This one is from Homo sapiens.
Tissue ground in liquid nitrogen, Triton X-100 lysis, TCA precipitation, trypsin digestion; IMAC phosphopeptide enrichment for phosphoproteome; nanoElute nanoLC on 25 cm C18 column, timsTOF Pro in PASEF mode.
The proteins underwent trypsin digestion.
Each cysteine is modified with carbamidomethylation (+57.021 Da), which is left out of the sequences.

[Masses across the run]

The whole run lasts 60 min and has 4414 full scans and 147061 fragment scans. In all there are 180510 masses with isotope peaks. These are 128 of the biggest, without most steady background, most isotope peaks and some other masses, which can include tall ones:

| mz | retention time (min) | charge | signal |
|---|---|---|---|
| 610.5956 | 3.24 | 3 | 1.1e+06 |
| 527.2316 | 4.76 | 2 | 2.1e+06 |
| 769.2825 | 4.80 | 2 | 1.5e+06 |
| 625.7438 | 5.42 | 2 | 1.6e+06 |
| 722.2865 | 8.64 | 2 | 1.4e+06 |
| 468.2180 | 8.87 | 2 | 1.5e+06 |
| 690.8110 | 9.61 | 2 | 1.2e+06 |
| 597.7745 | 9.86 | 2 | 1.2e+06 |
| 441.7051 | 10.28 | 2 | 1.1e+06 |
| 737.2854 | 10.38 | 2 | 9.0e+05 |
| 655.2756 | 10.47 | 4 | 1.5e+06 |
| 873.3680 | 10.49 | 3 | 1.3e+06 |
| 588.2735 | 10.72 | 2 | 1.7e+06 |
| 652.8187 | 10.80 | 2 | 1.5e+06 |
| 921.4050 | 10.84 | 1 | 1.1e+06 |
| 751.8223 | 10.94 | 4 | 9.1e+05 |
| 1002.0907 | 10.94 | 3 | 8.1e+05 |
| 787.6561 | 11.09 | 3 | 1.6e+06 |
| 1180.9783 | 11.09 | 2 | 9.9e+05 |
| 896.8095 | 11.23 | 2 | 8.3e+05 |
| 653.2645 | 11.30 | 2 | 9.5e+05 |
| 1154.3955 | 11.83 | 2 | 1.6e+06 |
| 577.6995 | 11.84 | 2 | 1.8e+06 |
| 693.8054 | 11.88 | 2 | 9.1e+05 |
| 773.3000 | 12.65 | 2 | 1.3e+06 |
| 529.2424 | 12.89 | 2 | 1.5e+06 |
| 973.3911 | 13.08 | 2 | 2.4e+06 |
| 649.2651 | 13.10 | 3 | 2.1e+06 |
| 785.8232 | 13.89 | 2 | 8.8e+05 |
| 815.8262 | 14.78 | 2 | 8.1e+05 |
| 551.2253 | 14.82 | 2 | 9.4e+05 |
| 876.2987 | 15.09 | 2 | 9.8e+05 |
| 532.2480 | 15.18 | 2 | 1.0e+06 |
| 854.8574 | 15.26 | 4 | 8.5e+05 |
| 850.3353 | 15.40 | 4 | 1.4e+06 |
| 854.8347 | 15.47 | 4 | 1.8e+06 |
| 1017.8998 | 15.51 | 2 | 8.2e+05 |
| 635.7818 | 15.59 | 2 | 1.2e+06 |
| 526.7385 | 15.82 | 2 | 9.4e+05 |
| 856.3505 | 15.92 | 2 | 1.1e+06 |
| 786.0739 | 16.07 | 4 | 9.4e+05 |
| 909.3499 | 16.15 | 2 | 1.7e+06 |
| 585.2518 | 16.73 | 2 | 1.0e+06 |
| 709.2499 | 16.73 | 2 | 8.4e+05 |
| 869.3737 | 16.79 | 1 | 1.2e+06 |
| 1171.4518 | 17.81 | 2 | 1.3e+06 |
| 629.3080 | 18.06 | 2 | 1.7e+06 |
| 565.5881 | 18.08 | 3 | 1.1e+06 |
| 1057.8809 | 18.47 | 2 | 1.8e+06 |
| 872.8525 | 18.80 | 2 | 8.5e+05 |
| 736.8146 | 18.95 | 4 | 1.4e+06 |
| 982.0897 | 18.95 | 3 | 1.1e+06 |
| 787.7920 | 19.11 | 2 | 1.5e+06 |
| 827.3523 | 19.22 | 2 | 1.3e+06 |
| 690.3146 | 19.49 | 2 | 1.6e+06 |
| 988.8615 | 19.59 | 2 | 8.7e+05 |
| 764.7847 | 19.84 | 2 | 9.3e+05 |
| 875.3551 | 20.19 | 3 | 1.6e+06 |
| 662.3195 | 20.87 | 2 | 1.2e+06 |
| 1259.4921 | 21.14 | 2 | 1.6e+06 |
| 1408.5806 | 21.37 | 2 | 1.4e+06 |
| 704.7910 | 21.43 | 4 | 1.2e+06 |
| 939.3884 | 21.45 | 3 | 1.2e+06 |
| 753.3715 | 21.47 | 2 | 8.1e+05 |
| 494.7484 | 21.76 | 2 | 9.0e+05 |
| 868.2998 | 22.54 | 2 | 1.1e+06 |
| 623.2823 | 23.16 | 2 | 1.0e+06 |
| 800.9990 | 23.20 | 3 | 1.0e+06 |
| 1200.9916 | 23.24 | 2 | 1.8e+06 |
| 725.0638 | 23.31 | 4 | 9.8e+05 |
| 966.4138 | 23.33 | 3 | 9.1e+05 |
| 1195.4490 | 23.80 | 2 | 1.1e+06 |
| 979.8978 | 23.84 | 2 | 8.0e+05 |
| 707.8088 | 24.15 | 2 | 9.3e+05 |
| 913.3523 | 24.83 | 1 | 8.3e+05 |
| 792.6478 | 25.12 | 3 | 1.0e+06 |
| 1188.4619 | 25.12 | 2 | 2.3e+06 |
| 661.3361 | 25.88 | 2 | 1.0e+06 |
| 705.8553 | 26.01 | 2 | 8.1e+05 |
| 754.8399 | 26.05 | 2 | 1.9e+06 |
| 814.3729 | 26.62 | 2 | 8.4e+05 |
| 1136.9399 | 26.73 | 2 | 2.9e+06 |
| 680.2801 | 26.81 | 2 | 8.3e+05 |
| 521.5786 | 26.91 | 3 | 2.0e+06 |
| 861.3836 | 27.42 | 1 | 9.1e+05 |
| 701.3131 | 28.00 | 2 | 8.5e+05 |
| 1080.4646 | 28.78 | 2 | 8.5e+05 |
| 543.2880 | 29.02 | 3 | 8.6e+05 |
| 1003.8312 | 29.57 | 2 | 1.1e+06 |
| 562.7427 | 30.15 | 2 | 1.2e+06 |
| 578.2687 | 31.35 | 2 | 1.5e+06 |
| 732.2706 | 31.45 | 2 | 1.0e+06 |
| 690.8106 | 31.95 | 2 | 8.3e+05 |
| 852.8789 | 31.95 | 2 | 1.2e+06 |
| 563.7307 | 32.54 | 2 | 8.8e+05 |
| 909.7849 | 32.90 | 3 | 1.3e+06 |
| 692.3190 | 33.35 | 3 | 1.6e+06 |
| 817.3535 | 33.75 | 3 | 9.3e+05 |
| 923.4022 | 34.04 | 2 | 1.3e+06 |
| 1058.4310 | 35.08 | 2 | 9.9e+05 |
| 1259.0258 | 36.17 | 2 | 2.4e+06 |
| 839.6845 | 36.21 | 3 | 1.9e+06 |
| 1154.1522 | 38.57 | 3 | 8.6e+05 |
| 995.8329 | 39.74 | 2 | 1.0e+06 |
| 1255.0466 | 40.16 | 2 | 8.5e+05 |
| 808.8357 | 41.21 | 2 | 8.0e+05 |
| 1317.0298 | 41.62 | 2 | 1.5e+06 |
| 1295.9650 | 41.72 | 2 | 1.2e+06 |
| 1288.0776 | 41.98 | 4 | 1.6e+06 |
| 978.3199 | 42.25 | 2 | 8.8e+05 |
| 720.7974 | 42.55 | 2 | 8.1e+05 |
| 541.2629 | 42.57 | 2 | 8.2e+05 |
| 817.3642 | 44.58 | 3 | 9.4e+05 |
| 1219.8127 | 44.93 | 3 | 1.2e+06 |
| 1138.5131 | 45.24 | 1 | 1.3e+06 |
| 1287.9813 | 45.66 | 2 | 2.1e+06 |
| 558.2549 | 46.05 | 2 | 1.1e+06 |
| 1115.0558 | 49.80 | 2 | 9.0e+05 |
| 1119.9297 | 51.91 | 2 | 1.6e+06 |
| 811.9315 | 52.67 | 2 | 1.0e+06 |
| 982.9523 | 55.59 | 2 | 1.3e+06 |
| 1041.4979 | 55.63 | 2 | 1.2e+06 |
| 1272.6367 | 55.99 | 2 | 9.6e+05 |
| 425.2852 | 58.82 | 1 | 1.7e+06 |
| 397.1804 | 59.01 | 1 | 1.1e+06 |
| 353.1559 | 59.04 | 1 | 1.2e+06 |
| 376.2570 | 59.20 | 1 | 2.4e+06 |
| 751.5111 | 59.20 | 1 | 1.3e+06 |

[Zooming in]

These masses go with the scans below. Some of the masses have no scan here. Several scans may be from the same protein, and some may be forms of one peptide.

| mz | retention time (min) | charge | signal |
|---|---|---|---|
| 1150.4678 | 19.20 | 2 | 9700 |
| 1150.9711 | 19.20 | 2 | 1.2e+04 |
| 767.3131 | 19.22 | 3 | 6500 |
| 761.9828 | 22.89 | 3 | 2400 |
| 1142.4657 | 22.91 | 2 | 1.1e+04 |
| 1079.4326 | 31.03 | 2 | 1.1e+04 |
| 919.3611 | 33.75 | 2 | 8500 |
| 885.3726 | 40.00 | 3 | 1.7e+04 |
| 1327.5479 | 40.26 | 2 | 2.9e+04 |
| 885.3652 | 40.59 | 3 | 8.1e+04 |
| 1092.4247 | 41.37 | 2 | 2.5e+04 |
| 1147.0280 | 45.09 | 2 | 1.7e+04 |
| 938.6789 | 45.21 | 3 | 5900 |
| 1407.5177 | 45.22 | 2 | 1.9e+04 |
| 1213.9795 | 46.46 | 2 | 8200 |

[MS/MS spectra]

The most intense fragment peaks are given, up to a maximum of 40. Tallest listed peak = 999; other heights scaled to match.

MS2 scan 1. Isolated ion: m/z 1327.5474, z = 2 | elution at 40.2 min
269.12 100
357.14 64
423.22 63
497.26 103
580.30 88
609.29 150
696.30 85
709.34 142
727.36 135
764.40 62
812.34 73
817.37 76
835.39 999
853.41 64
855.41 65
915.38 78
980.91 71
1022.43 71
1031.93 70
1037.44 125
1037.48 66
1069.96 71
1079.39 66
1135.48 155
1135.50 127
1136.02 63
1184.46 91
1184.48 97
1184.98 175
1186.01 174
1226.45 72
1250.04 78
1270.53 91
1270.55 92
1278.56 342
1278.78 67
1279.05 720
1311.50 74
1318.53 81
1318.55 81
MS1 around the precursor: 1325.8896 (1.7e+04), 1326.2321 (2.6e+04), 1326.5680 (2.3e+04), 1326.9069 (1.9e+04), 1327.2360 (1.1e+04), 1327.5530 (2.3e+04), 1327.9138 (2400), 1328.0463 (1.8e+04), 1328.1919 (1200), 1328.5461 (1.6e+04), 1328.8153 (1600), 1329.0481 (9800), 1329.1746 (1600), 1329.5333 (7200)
Matches: {"GQTPLTEGS[Phospho]EDLDGHSDPEESFAR": 0.75, "GQTPLTEGSEDLDGHS[Phospho]DPEESFAR": 0.10}
Source protein: Reticulophagy regulator 3 (RETREG3, Q86VR2)
Annotated peaks (best match): y5 = 609.29; y7 +PE = 835.39; y9 +SD = 1037.44; y21^2 = 1184.48; b5 = 497.26; b7 +TE = 727.36; y7-H2O = 817.37; y17-H3PO4^2 = 915.38; y21-H3PO4^2 = 1135.50; y22-H3PO4^2 = 1186.01; y23-H3PO4^2 = 1250.04; b6-H2O = 580.30; b7-H2O = 709.34; b9-H3PO4 = 853.41; b20-NH3^2 = 1079.39; prec-H3PO4^2 = 1278.56; prec-H2O^2 = 1318.55; y21^2 13C = 1184.98; prec-H3PO4^2 13C = 1279.05

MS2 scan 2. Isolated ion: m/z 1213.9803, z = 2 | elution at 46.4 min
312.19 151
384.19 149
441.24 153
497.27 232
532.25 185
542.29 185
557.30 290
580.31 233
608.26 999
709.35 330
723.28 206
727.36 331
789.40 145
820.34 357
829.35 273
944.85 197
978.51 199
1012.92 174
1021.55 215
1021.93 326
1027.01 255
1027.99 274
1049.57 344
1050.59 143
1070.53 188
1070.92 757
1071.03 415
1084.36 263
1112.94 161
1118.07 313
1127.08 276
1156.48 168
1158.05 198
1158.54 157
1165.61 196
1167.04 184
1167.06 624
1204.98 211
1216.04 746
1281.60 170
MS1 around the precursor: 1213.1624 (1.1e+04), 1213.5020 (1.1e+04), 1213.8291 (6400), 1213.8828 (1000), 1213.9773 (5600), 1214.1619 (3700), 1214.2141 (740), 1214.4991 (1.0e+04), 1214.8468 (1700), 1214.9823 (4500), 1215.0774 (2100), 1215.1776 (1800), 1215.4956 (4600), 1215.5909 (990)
Matches: {"GQTPLTEGSEDLDGHS[Phospho]DPEESF": 0.80, "GQTPLTEGS[Phospho]EDLDGHSDPEESF": 0.10}
Source protein: Reticulophagy regulator 3 (RETREG3, Q86VR2)
Annotated peaks (best match): y5 = 608.26; y6 +D = 723.28; y9 +GHS[Phospho] = 1084.36; y19^2 = 1070.92; b4 = 384.19; b5 +L = 497.27; b7 +TE = 727.36; y19-H3PO4^2 = 1021.93; b6-H2O = 580.31; b7-H2O = 709.35; prec-H2O^2 = 1204.98; internal TPL = 312.19; internal PLTE = 441.24

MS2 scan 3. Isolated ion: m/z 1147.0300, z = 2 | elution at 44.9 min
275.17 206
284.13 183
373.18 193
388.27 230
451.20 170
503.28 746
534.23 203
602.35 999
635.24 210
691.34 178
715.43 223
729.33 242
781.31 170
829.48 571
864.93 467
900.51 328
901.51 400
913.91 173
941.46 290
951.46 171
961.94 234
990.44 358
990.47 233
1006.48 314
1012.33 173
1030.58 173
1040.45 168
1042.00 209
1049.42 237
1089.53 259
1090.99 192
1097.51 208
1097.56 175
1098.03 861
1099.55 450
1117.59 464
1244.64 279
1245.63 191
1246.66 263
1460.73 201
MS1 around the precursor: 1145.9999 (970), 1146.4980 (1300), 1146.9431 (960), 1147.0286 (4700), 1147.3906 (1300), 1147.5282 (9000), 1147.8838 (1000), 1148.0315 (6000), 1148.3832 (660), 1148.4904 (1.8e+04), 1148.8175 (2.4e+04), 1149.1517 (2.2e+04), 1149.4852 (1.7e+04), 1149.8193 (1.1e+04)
Matches: {"IAEGPS[Phospho]PTSEGASEANLVDLQK": 0.90, "IAEGPSPT[Phospho]SEGASEANLVDLQK": 0.05}
Source protein: Dual specificity mitogen-activated protein kinase kinase 2 (MAP2K2, P36507)
Annotated peaks (best match): y2 +QK = 275.17; y4 +DL = 503.28; y5 +V = 602.35; y6 +L = 715.43; y7 +N = 829.48; y8 +A = 900.51; y12 = 1244.64; y14 +SE = 1460.73; y18^2 = 961.94; y19^2 +G = 990.44; b6 = 635.24; b10 = 1049.42; y10-NH3 = 1099.55; y19-H3PO4^2 = 941.46; prec-H3PO4^2 = 1098.03

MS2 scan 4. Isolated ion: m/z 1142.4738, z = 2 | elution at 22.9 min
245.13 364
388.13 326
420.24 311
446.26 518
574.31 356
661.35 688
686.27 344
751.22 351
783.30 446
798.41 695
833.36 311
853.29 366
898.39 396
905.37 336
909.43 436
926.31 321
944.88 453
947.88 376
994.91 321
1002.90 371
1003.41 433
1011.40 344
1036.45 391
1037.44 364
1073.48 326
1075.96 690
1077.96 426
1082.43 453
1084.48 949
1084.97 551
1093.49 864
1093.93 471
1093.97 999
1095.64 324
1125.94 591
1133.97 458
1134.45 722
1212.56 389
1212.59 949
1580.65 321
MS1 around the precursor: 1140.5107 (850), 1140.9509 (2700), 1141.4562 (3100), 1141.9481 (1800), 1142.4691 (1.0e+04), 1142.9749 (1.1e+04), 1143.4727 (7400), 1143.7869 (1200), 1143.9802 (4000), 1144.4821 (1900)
Matches: {"MLENTDNSS[Phospho]PSTEHSQGLEK": 0.85}
Source protein: Zinc finger CCCH-type antiviral protein 1-like (ZC3HAV1L, Q96H79)
Annotated peaks: y4 = 446.26; y5 +Q = 574.31; y6 +S = 661.35; y7 +H = 798.41; y11 = 1212.59; y14 +NSS[Phospho] = 1580.65; b2 +ML = 245.13; b8 = 905.37; y8-H2O = 909.43; y18-H2O^2 = 1011.40; b6-H2O = 686.27; prec-H3PO4^2 = 1093.49; prec-NH3^2 = 1133.97

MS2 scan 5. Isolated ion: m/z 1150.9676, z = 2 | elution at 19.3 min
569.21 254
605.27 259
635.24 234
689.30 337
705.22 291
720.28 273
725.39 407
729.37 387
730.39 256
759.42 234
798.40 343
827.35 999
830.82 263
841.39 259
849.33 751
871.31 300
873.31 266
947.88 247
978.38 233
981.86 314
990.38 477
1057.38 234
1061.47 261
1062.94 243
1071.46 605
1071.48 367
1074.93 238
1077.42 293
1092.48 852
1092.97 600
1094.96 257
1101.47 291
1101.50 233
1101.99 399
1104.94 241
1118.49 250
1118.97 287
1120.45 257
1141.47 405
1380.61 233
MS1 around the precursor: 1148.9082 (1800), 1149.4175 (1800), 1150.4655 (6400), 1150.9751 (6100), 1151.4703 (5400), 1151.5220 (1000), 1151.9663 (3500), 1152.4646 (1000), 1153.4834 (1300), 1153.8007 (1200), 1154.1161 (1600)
Matches: {"M[Oxidation]LENTDNSS[Phospho]PSTEHSQGLEK selected as M+1": 0.20, "M[Oxidation]LENTDNSSPS[Phospho]TEHSQGLEK selected as M+1": 0.20, "M[Oxidation]LENTDNSSPST[Phospho]EHSQGLEK selected as M+1": 0.15, "M[Oxidation]LENTDNSSPSTEHS[Phospho]QGLEK selected as M+1": 0.10}
Source protein: Zinc finger CCCH-type antiviral protein 1-like (ZC3HAV1L, Q96H79), if the peptide is right
Annotated peaks (best match): y7 = 798.40; b5 = 605.27; b6 +D = 720.28; b19^2 = 1077.42; b9-H3PO4 = 990.38; prec-H3PO4^2 = 1101.50; prec-H2O^2 = 1141.47; prec-H3PO4^2 13C = 1101.99

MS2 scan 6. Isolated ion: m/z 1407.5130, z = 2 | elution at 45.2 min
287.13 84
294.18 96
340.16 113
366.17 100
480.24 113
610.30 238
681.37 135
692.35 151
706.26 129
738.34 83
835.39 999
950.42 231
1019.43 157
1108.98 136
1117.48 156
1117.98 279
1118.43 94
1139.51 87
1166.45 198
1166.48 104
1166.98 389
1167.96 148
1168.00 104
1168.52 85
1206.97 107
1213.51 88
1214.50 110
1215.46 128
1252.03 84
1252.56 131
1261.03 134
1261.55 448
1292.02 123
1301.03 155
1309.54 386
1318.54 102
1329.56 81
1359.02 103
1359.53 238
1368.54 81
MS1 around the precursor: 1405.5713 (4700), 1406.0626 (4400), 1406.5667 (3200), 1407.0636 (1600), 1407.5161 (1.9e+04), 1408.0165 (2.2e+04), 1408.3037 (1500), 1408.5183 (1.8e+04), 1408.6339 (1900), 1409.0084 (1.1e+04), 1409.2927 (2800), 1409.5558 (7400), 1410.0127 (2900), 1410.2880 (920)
Matches: {"GQTPLT[Phospho]EGS[Phospho]EDLDGHS[Phospho]DPEESFAR": 0.60}
Source protein: Reticulophagy regulator 3 (RETREG3, Q86VR2), if the peptide is right
Annotated peaks: y6 = 738.34; y7 +P = 835.39; y8 +D = 950.42; b3 +GQT = 287.13; y9-H3PO4 = 1019.43; y11-H3PO4 = 1213.51; y21-H3PO4^2 = 1215.46; b4-H2O = 366.17; b5-NH3 = 480.24; y11-H3PO4 13C = 1214.50

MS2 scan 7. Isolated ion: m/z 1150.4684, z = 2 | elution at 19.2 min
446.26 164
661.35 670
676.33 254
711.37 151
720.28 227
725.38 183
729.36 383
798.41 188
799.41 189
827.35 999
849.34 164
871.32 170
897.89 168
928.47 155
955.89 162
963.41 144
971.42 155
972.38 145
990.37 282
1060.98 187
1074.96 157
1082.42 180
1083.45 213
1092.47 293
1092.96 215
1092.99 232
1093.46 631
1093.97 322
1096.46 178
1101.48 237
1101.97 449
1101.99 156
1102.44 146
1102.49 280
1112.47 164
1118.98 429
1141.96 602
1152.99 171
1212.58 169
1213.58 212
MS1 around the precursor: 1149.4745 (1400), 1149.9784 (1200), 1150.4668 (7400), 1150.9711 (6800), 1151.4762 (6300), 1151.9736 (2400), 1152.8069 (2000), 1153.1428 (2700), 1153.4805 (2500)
Relative to scan 4, this peptide measures about 15.99 Da heavier. Recurring here: that scan's y4, y6, y7 and y11.
Matches: {"M[Oxidation]LENTDNSS[Phospho]PSTEHSQGLEK": 0.70, "M[Oxidation]LENTDNS[Phospho]SPSTEHSQGLEK": 0.15}
Source protein: Zinc finger CCCH-type antiviral protein 1-like (ZC3HAV1L, Q96H79)
Annotated peaks (best match): y4 = 446.26; y6 +SQ = 661.35; y7 +H = 798.41; y11 = 1212.58; y17^2 = 955.89; b6 = 720.28; y18-H3PO4^2 = 971.42; b9-H3PO4 = 990.37; prec-H3PO4^2 = 1101.48; prec-NH3^2 = 1141.96; y11 13C = 1213.58

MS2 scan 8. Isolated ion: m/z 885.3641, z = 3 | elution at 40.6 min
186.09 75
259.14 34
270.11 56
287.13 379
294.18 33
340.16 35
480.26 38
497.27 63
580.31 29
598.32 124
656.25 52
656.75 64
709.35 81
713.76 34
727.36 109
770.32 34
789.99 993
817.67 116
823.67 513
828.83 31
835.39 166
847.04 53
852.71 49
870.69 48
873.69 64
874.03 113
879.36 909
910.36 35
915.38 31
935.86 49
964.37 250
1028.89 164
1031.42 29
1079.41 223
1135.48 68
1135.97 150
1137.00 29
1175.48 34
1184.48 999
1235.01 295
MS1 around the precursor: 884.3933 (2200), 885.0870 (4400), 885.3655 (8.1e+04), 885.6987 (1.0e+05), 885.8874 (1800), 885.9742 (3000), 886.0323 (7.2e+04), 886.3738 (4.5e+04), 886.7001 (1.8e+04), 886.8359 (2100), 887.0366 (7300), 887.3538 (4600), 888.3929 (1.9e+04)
Matches: {"GQTPLTEGSEDLDGHS[Phospho]DPEESFAR": 0.99}
Source protein: Reticulophagy regulator 3 (RETREG3, Q86VR2)
Annotated peaks: y4 = 480.26; y7 +PEE = 835.39; y11^2 = 656.25; y12^2 +D = 713.76; y13^2 +L = 770.32; y16^2 +SED = 935.86; y17^2 +G = 964.37; y18^2 +E = 1028.89; y19^2 +T = 1079.41; y20^2 +L = 1135.97; y21^2 +P = 1184.48; y21^3 = 789.99; y22^2 +T = 1235.01; y22^3 = 823.67; b2 +GQ = 186.09; b3 +T = 287.13; b5 +PL = 497.27; b6 +T = 598.32; b7 +E = 727.36; b17^2 = 910.36; y17-H3PO4^2 = 915.38; y21-H3PO4^2 = 1135.48; y21-H2O^2 = 1175.48; b3-NH3 = 270.11; b6-H2O = 580.31; b7-H2O = 709.35; a3 = 259.14; prec-H3PO4^3 = 852.71; prec-H2O^3 = 879.36; y11^2 13C = 656.75

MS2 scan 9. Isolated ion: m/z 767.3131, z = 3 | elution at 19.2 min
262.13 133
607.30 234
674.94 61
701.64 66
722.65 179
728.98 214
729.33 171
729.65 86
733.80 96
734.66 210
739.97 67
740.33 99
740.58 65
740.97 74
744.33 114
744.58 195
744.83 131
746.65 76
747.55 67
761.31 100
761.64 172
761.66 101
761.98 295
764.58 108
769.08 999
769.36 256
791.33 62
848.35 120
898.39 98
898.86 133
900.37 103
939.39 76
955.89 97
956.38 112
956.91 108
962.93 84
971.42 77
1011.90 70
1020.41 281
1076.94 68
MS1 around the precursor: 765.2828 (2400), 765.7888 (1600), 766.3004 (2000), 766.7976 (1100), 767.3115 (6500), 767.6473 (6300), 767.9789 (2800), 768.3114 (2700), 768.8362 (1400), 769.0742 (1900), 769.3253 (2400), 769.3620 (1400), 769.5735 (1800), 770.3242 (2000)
Matches: {"M[Oxidation]LENTDNSS[Phospho]PSTEHSQGLEK": 0.30, "M[Oxidation]LENTDNSSPSTEHS[Phospho]QGLEK": 0.30, "M[Oxidation]LENTDNSSPS[Phospho]TEHSQGLEK": 0.10, "M[Oxidation]LENTDNSSPST[Phospho]EHSQGLEK": 0.05}
Source protein: Zinc finger CCCH-type antiviral protein 1-like (ZC3HAV1L, Q96H79), if the peptide is right
Annotated peaks (best match): y13^2 = 733.80; y15^2 +DN = 848.35; y16^2 +T = 898.86; y17^2 +N = 955.89; y18^2 +E = 1020.41; y19^2 +L = 1076.94; y18-H3PO4^2 = 971.42; y18-NH3^2 = 1011.90; prec-H3PO4^3 = 734.66; prec-H2O^3 = 761.31; prec-NH3^3 = 761.64; prec-NH3^3 13C = 761.98

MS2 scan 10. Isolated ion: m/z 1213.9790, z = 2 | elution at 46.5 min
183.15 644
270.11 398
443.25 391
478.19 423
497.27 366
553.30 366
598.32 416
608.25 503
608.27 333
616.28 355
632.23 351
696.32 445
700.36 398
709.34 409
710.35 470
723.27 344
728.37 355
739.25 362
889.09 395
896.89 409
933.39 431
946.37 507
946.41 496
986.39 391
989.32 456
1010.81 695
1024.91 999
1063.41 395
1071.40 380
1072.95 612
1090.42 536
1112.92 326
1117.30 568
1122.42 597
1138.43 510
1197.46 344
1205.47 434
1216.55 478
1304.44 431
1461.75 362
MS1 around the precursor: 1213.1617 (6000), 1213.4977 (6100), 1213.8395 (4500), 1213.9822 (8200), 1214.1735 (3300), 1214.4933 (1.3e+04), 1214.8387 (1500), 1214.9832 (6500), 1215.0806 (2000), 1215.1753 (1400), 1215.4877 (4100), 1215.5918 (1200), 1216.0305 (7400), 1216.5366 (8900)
Matches: {"GQTPLTEGSEDLDGHS[Phospho]DPEESF": 0.50, "GQTPLTEGS[Phospho]EDLDGHSDPEESF": 0.05}
Source protein: Reticulophagy regulator 3 (RETREG3, Q86VR2), if the peptide is right
Annotated peaks (best match): y5 = 608.25; y6 +D = 723.27; b5 = 497.27; b6 +T = 598.32; y9-H3PO4 = 986.39; b3-NH3 = 270.11; b7-H2O = 709.34; b7-NH3 = 710.35; b21-H2O^2 = 1122.42; prec-NH3^2 = 1205.47

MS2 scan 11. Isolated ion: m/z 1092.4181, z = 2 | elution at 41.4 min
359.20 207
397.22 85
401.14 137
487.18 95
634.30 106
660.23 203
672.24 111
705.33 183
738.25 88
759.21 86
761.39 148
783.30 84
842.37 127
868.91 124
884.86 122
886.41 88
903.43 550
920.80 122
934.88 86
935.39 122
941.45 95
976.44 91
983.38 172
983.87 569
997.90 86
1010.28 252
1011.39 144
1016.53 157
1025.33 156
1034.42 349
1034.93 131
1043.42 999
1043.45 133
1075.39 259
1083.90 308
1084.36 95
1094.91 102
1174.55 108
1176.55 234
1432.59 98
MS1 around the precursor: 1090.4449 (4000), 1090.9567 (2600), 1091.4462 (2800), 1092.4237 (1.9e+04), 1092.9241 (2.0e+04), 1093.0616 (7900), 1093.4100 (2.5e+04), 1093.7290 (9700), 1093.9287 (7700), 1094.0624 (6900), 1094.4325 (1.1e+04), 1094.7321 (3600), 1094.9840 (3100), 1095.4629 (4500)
Matches: {"TASDTDS[Phospho]SYCIPTAGMSPSR": 0.40, "TASDTDSS[Phospho]YCIPTAGMSPSR": 0.25, "TAS[Phospho]DTDSSYCIPTAGMSPSR": 0.10, "TASDT[Phospho]DSSYCIPTAGMSPSR": 0.10}
Source protein: GRB2-associated-binding protein 1 (GAB1, Q13480)
Annotated peaks (best match): y3 +PSR = 359.20; y6 +GMS = 634.30; y7 +A = 705.33; y9 +PT = 903.43; y10 +I = 1016.53; y11 +C = 1176.55; y9-NH3 = 886.41; y18-NH3^2 = 997.90; prec-H3PO4^2 = 1043.45; prec-NH3^2 = 1083.90

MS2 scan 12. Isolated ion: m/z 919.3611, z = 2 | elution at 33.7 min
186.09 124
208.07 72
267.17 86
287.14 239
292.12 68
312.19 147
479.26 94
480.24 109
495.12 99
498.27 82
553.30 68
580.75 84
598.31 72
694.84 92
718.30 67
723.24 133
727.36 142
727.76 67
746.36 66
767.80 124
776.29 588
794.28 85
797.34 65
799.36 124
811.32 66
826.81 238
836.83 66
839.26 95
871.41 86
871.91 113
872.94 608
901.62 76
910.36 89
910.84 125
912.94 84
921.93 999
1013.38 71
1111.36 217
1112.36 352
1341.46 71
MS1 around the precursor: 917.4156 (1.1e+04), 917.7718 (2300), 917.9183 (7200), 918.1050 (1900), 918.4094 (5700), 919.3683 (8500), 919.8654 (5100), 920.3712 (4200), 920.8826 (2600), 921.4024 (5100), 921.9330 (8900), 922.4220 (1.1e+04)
Compared with scan 8, this peptide measures about 816.36 Da lighter. Shared peaks include scan 8's b2, b3, b6 and b7. Moved by the same mass, divided by the ion's charge: scan 8's y21^2 to 776.29 (y14^2 here), y22^2 to 826.81 (y15^2 here).
Matches: {"GQTPLTEGSEDLDGHS[Phospho]D": 0.99}
Source protein: Reticulophagy regulator 3 (RETREG3, Q86VR2)
Annotated peaks: y4 = 495.12; y6 +LD = 723.24; y10 = 1111.36; y12 +TE = 1341.46; y13^2 +L = 727.76; y14^2 +P = 776.29; y15^2 +T = 826.81; b2 +GQ = 186.09; b3 +T = 287.14; b6 +PLT = 598.31; b7 +E = 727.36; b9 +GS = 871.41; y10-H3PO4 = 1013.38; b5-H2O = 479.26; b5-NH3 = 480.24; prec-H2O^2 = 910.36; prec-NH3^2 = 910.84; internal TPL = 312.19

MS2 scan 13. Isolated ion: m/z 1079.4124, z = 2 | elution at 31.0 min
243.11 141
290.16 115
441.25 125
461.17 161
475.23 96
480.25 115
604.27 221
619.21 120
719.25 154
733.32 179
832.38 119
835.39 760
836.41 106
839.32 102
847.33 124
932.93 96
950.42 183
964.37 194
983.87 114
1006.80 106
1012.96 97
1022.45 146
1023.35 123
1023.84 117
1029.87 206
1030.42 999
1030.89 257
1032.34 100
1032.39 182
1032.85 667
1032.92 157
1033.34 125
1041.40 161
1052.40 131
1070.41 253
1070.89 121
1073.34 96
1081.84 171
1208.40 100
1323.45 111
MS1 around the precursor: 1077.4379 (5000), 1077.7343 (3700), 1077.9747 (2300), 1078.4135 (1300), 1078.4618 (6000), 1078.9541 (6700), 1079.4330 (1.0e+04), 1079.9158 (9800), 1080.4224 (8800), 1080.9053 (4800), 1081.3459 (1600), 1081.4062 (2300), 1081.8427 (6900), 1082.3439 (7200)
Against scan 8, this peptide measures about 496.26 Da lighter. Recurring here: that scan's y4, y7 and y17^2.
Matches: {"TEGSEDLDGHS[Phospho]DPEESFAR": 0.80}
Source protein: Reticulophagy regulator 3 (RETREG3, Q86VR2), if the peptide is right
Annotated peaks: y4 = 480.25; y7 +PEE = 835.39; y8 +D = 950.42; y17^2 = 964.37; b6 = 619.21; b8 +LD = 847.33; b10 +GH = 1041.40; b11 +S[Phospho] = 1208.40; b12 +D = 1323.45; prec-H3PO4^2 = 1030.42; prec-H2O^2 = 1070.41; prec-NH3^2 = 1070.89

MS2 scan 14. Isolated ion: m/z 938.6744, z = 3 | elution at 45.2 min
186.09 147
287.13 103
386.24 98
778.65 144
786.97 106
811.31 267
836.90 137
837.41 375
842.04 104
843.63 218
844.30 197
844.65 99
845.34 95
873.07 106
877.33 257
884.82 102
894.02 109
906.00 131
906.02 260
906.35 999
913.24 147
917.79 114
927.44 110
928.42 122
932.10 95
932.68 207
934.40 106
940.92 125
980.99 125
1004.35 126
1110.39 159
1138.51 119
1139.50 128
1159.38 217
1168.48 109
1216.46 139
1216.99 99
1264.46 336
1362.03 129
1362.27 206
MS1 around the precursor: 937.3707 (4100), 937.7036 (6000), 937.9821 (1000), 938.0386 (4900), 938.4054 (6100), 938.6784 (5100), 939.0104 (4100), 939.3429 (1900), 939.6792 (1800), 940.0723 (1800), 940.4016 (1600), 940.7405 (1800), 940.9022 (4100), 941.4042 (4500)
Matches: no confident match

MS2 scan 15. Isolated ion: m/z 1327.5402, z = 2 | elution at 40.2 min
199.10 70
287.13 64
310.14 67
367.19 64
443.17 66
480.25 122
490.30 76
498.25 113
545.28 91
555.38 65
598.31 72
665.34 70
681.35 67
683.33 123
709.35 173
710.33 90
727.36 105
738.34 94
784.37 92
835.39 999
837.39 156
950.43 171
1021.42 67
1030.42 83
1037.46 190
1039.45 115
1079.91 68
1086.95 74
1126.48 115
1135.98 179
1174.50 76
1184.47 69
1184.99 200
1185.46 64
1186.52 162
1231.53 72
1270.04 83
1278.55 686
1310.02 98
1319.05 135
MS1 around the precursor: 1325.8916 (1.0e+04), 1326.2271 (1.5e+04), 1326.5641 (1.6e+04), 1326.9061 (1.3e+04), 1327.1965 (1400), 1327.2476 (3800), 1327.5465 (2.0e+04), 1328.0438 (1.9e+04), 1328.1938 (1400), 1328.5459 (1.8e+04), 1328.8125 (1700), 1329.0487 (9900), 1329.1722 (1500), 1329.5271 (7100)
The same neutral mass as scan 8, in a different charge state and at about the same time. A modification may sit on another residue here, which would move the fragments between the two sites. The peaks in common include scan 8's b3, b6, b7, y4, y7, y20^2 and y21^2.
Matches: {"GQTPLTEGS[Phospho]EDLDGHSDPEESFAR": 0.99}
Source protein: Reticulophagy regulator 3 (RETREG3, Q86VR2)
Annotated peaks: y4 = 480.25; y6 +EE = 738.34; y7 +P = 835.39; y8 +D = 950.43; y9 +S = 1037.46; y10 +H = 1174.50; y11 +G = 1231.53; y20^2 = 1135.98; y21^2 +P = 1184.47; b3 +GQT = 287.13; b6 +PLT = 598.31; b7 +E = 727.36; b8 +G = 784.37; y19-H3PO4^2 = 1030.42; y20-H3PO4^2 = 1086.95; b7-H2O = 709.35; b7-NH3 = 710.33; prec-H3PO4^2 = 1278.55; prec-NH3^2 = 1319.05

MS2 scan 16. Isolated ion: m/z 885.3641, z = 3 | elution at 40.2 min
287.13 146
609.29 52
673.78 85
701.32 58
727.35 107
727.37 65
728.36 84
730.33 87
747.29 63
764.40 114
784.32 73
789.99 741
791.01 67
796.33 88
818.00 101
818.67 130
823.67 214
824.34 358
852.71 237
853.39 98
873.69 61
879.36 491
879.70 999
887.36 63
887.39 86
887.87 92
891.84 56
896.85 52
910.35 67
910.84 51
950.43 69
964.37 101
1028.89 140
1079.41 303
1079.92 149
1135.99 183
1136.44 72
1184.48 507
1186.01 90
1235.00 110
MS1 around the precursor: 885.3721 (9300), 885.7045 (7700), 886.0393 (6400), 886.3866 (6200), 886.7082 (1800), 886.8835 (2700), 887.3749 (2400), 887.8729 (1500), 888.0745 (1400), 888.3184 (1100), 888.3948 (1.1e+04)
Same precursor as scan 8 and at about the same time. A modification may sit on another residue here, which would move the fragments between the two sites. The peaks in common include that scan's b17^2, y17^2, y18^2, y19^2, y21^2, y21^3, y22^2 and y22^3.
Matches: {"GQTPLTEGS[Phospho]EDLDGHSDPEESFAR": 0.75, "GQTPLTEGSEDLDGHS[Phospho]DPEESFAR": 0.10}
Source protein: Reticulophagy regulator 3 (RETREG3, Q86VR2)
Annotated peaks (best match): y5 = 609.29; y8 +DPE = 950.43; y12^2 = 673.78; y13^2 +L = 730.33; y17^2 = 964.37; y18^2 +E = 1028.89; y19^2 +T = 1079.41; y21^2 +PL = 1184.48; y21^3 = 789.99; y22^2 +T = 1235.00; y22^3 = 823.67; b3 +GQT = 287.13; b7 = 727.37; b17^2 = 910.35; y22-H3PO4^2 = 1186.01; prec-H3PO4^3 = 852.71; prec-H2O^3 = 879.36; prec-NH3^3 = 879.70

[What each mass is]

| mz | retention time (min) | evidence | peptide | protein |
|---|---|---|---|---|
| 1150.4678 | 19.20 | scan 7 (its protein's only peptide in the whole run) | M[Oxidation]LENTDNSS[Phospho]PSTEHSQGLEK (site uncertain) | ZC3HAV1L (rests on one peptide) |
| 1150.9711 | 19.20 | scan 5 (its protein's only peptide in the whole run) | M[Oxidation]LENTDNSS[Phospho]PSTEHSQGLEK selected as M+1 (only a guess) | ZC3HAV1L, if the peptide is right (rests on one peptide) |
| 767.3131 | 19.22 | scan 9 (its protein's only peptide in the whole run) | M[Oxidation]LENTDNSS[Phospho]PSTEHSQGLEK (only a guess) | ZC3HAV1L, if the peptide is right (rests on one peptide) |
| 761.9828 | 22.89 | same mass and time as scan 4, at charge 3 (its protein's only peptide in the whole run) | MLENTDNSS[Phospho]PSTEHSQGLEK | ZC3HAV1L (rests on one peptide) |
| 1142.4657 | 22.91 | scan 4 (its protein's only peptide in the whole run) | MLENTDNSS[Phospho]PSTEHSQGLEK | ZC3HAV1L (rests on one peptide) |
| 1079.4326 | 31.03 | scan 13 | TEGSEDLDGHS[Phospho]DPEESFAR (uncertain) | RETREG3, if the peptide is right |
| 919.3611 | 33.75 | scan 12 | GQTPLTEGSEDLDGHS[Phospho]D | RETREG3 |
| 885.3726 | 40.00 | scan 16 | GQTPLTEGS[Phospho]EDLDGHSDPEESFAR (site uncertain) | RETREG3 |
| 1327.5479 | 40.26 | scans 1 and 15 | GQTPLTEGS[Phospho]EDLDGHSDPEESFAR | RETREG3 |
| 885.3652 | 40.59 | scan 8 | GQTPLTEGSEDLDGHS[Phospho]DPEESFAR | RETREG3 |
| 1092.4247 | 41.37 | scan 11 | TASDTDS[Phospho]SYCIPTAGMSPSR (site uncertain) | GAB1 |
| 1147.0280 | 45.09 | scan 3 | IAEGPS[Phospho]PTSEGASEANLVDLQK (site uncertain) | MAP2K2 |
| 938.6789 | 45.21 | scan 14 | unknown | - |
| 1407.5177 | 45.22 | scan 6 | GQTPLT[Phospho]EGS[Phospho]EDLDGHS[Phospho]DPEESFAR (uncertain) | RETREG3, if the peptide is right |
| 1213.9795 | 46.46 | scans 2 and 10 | GQTPLTEGSEDLDGHS[Phospho]DPEESF (site uncertain) | RETREG3 |

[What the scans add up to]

- Scans 1, 2, 8, 12, 15 and 16: 3 peptides of Reticulophagy regulator 3 (RETREG3, Q86VR2). These scans cover residues 305-328 of its 466 residues. Scans 6, 10 and 13 may belong here too.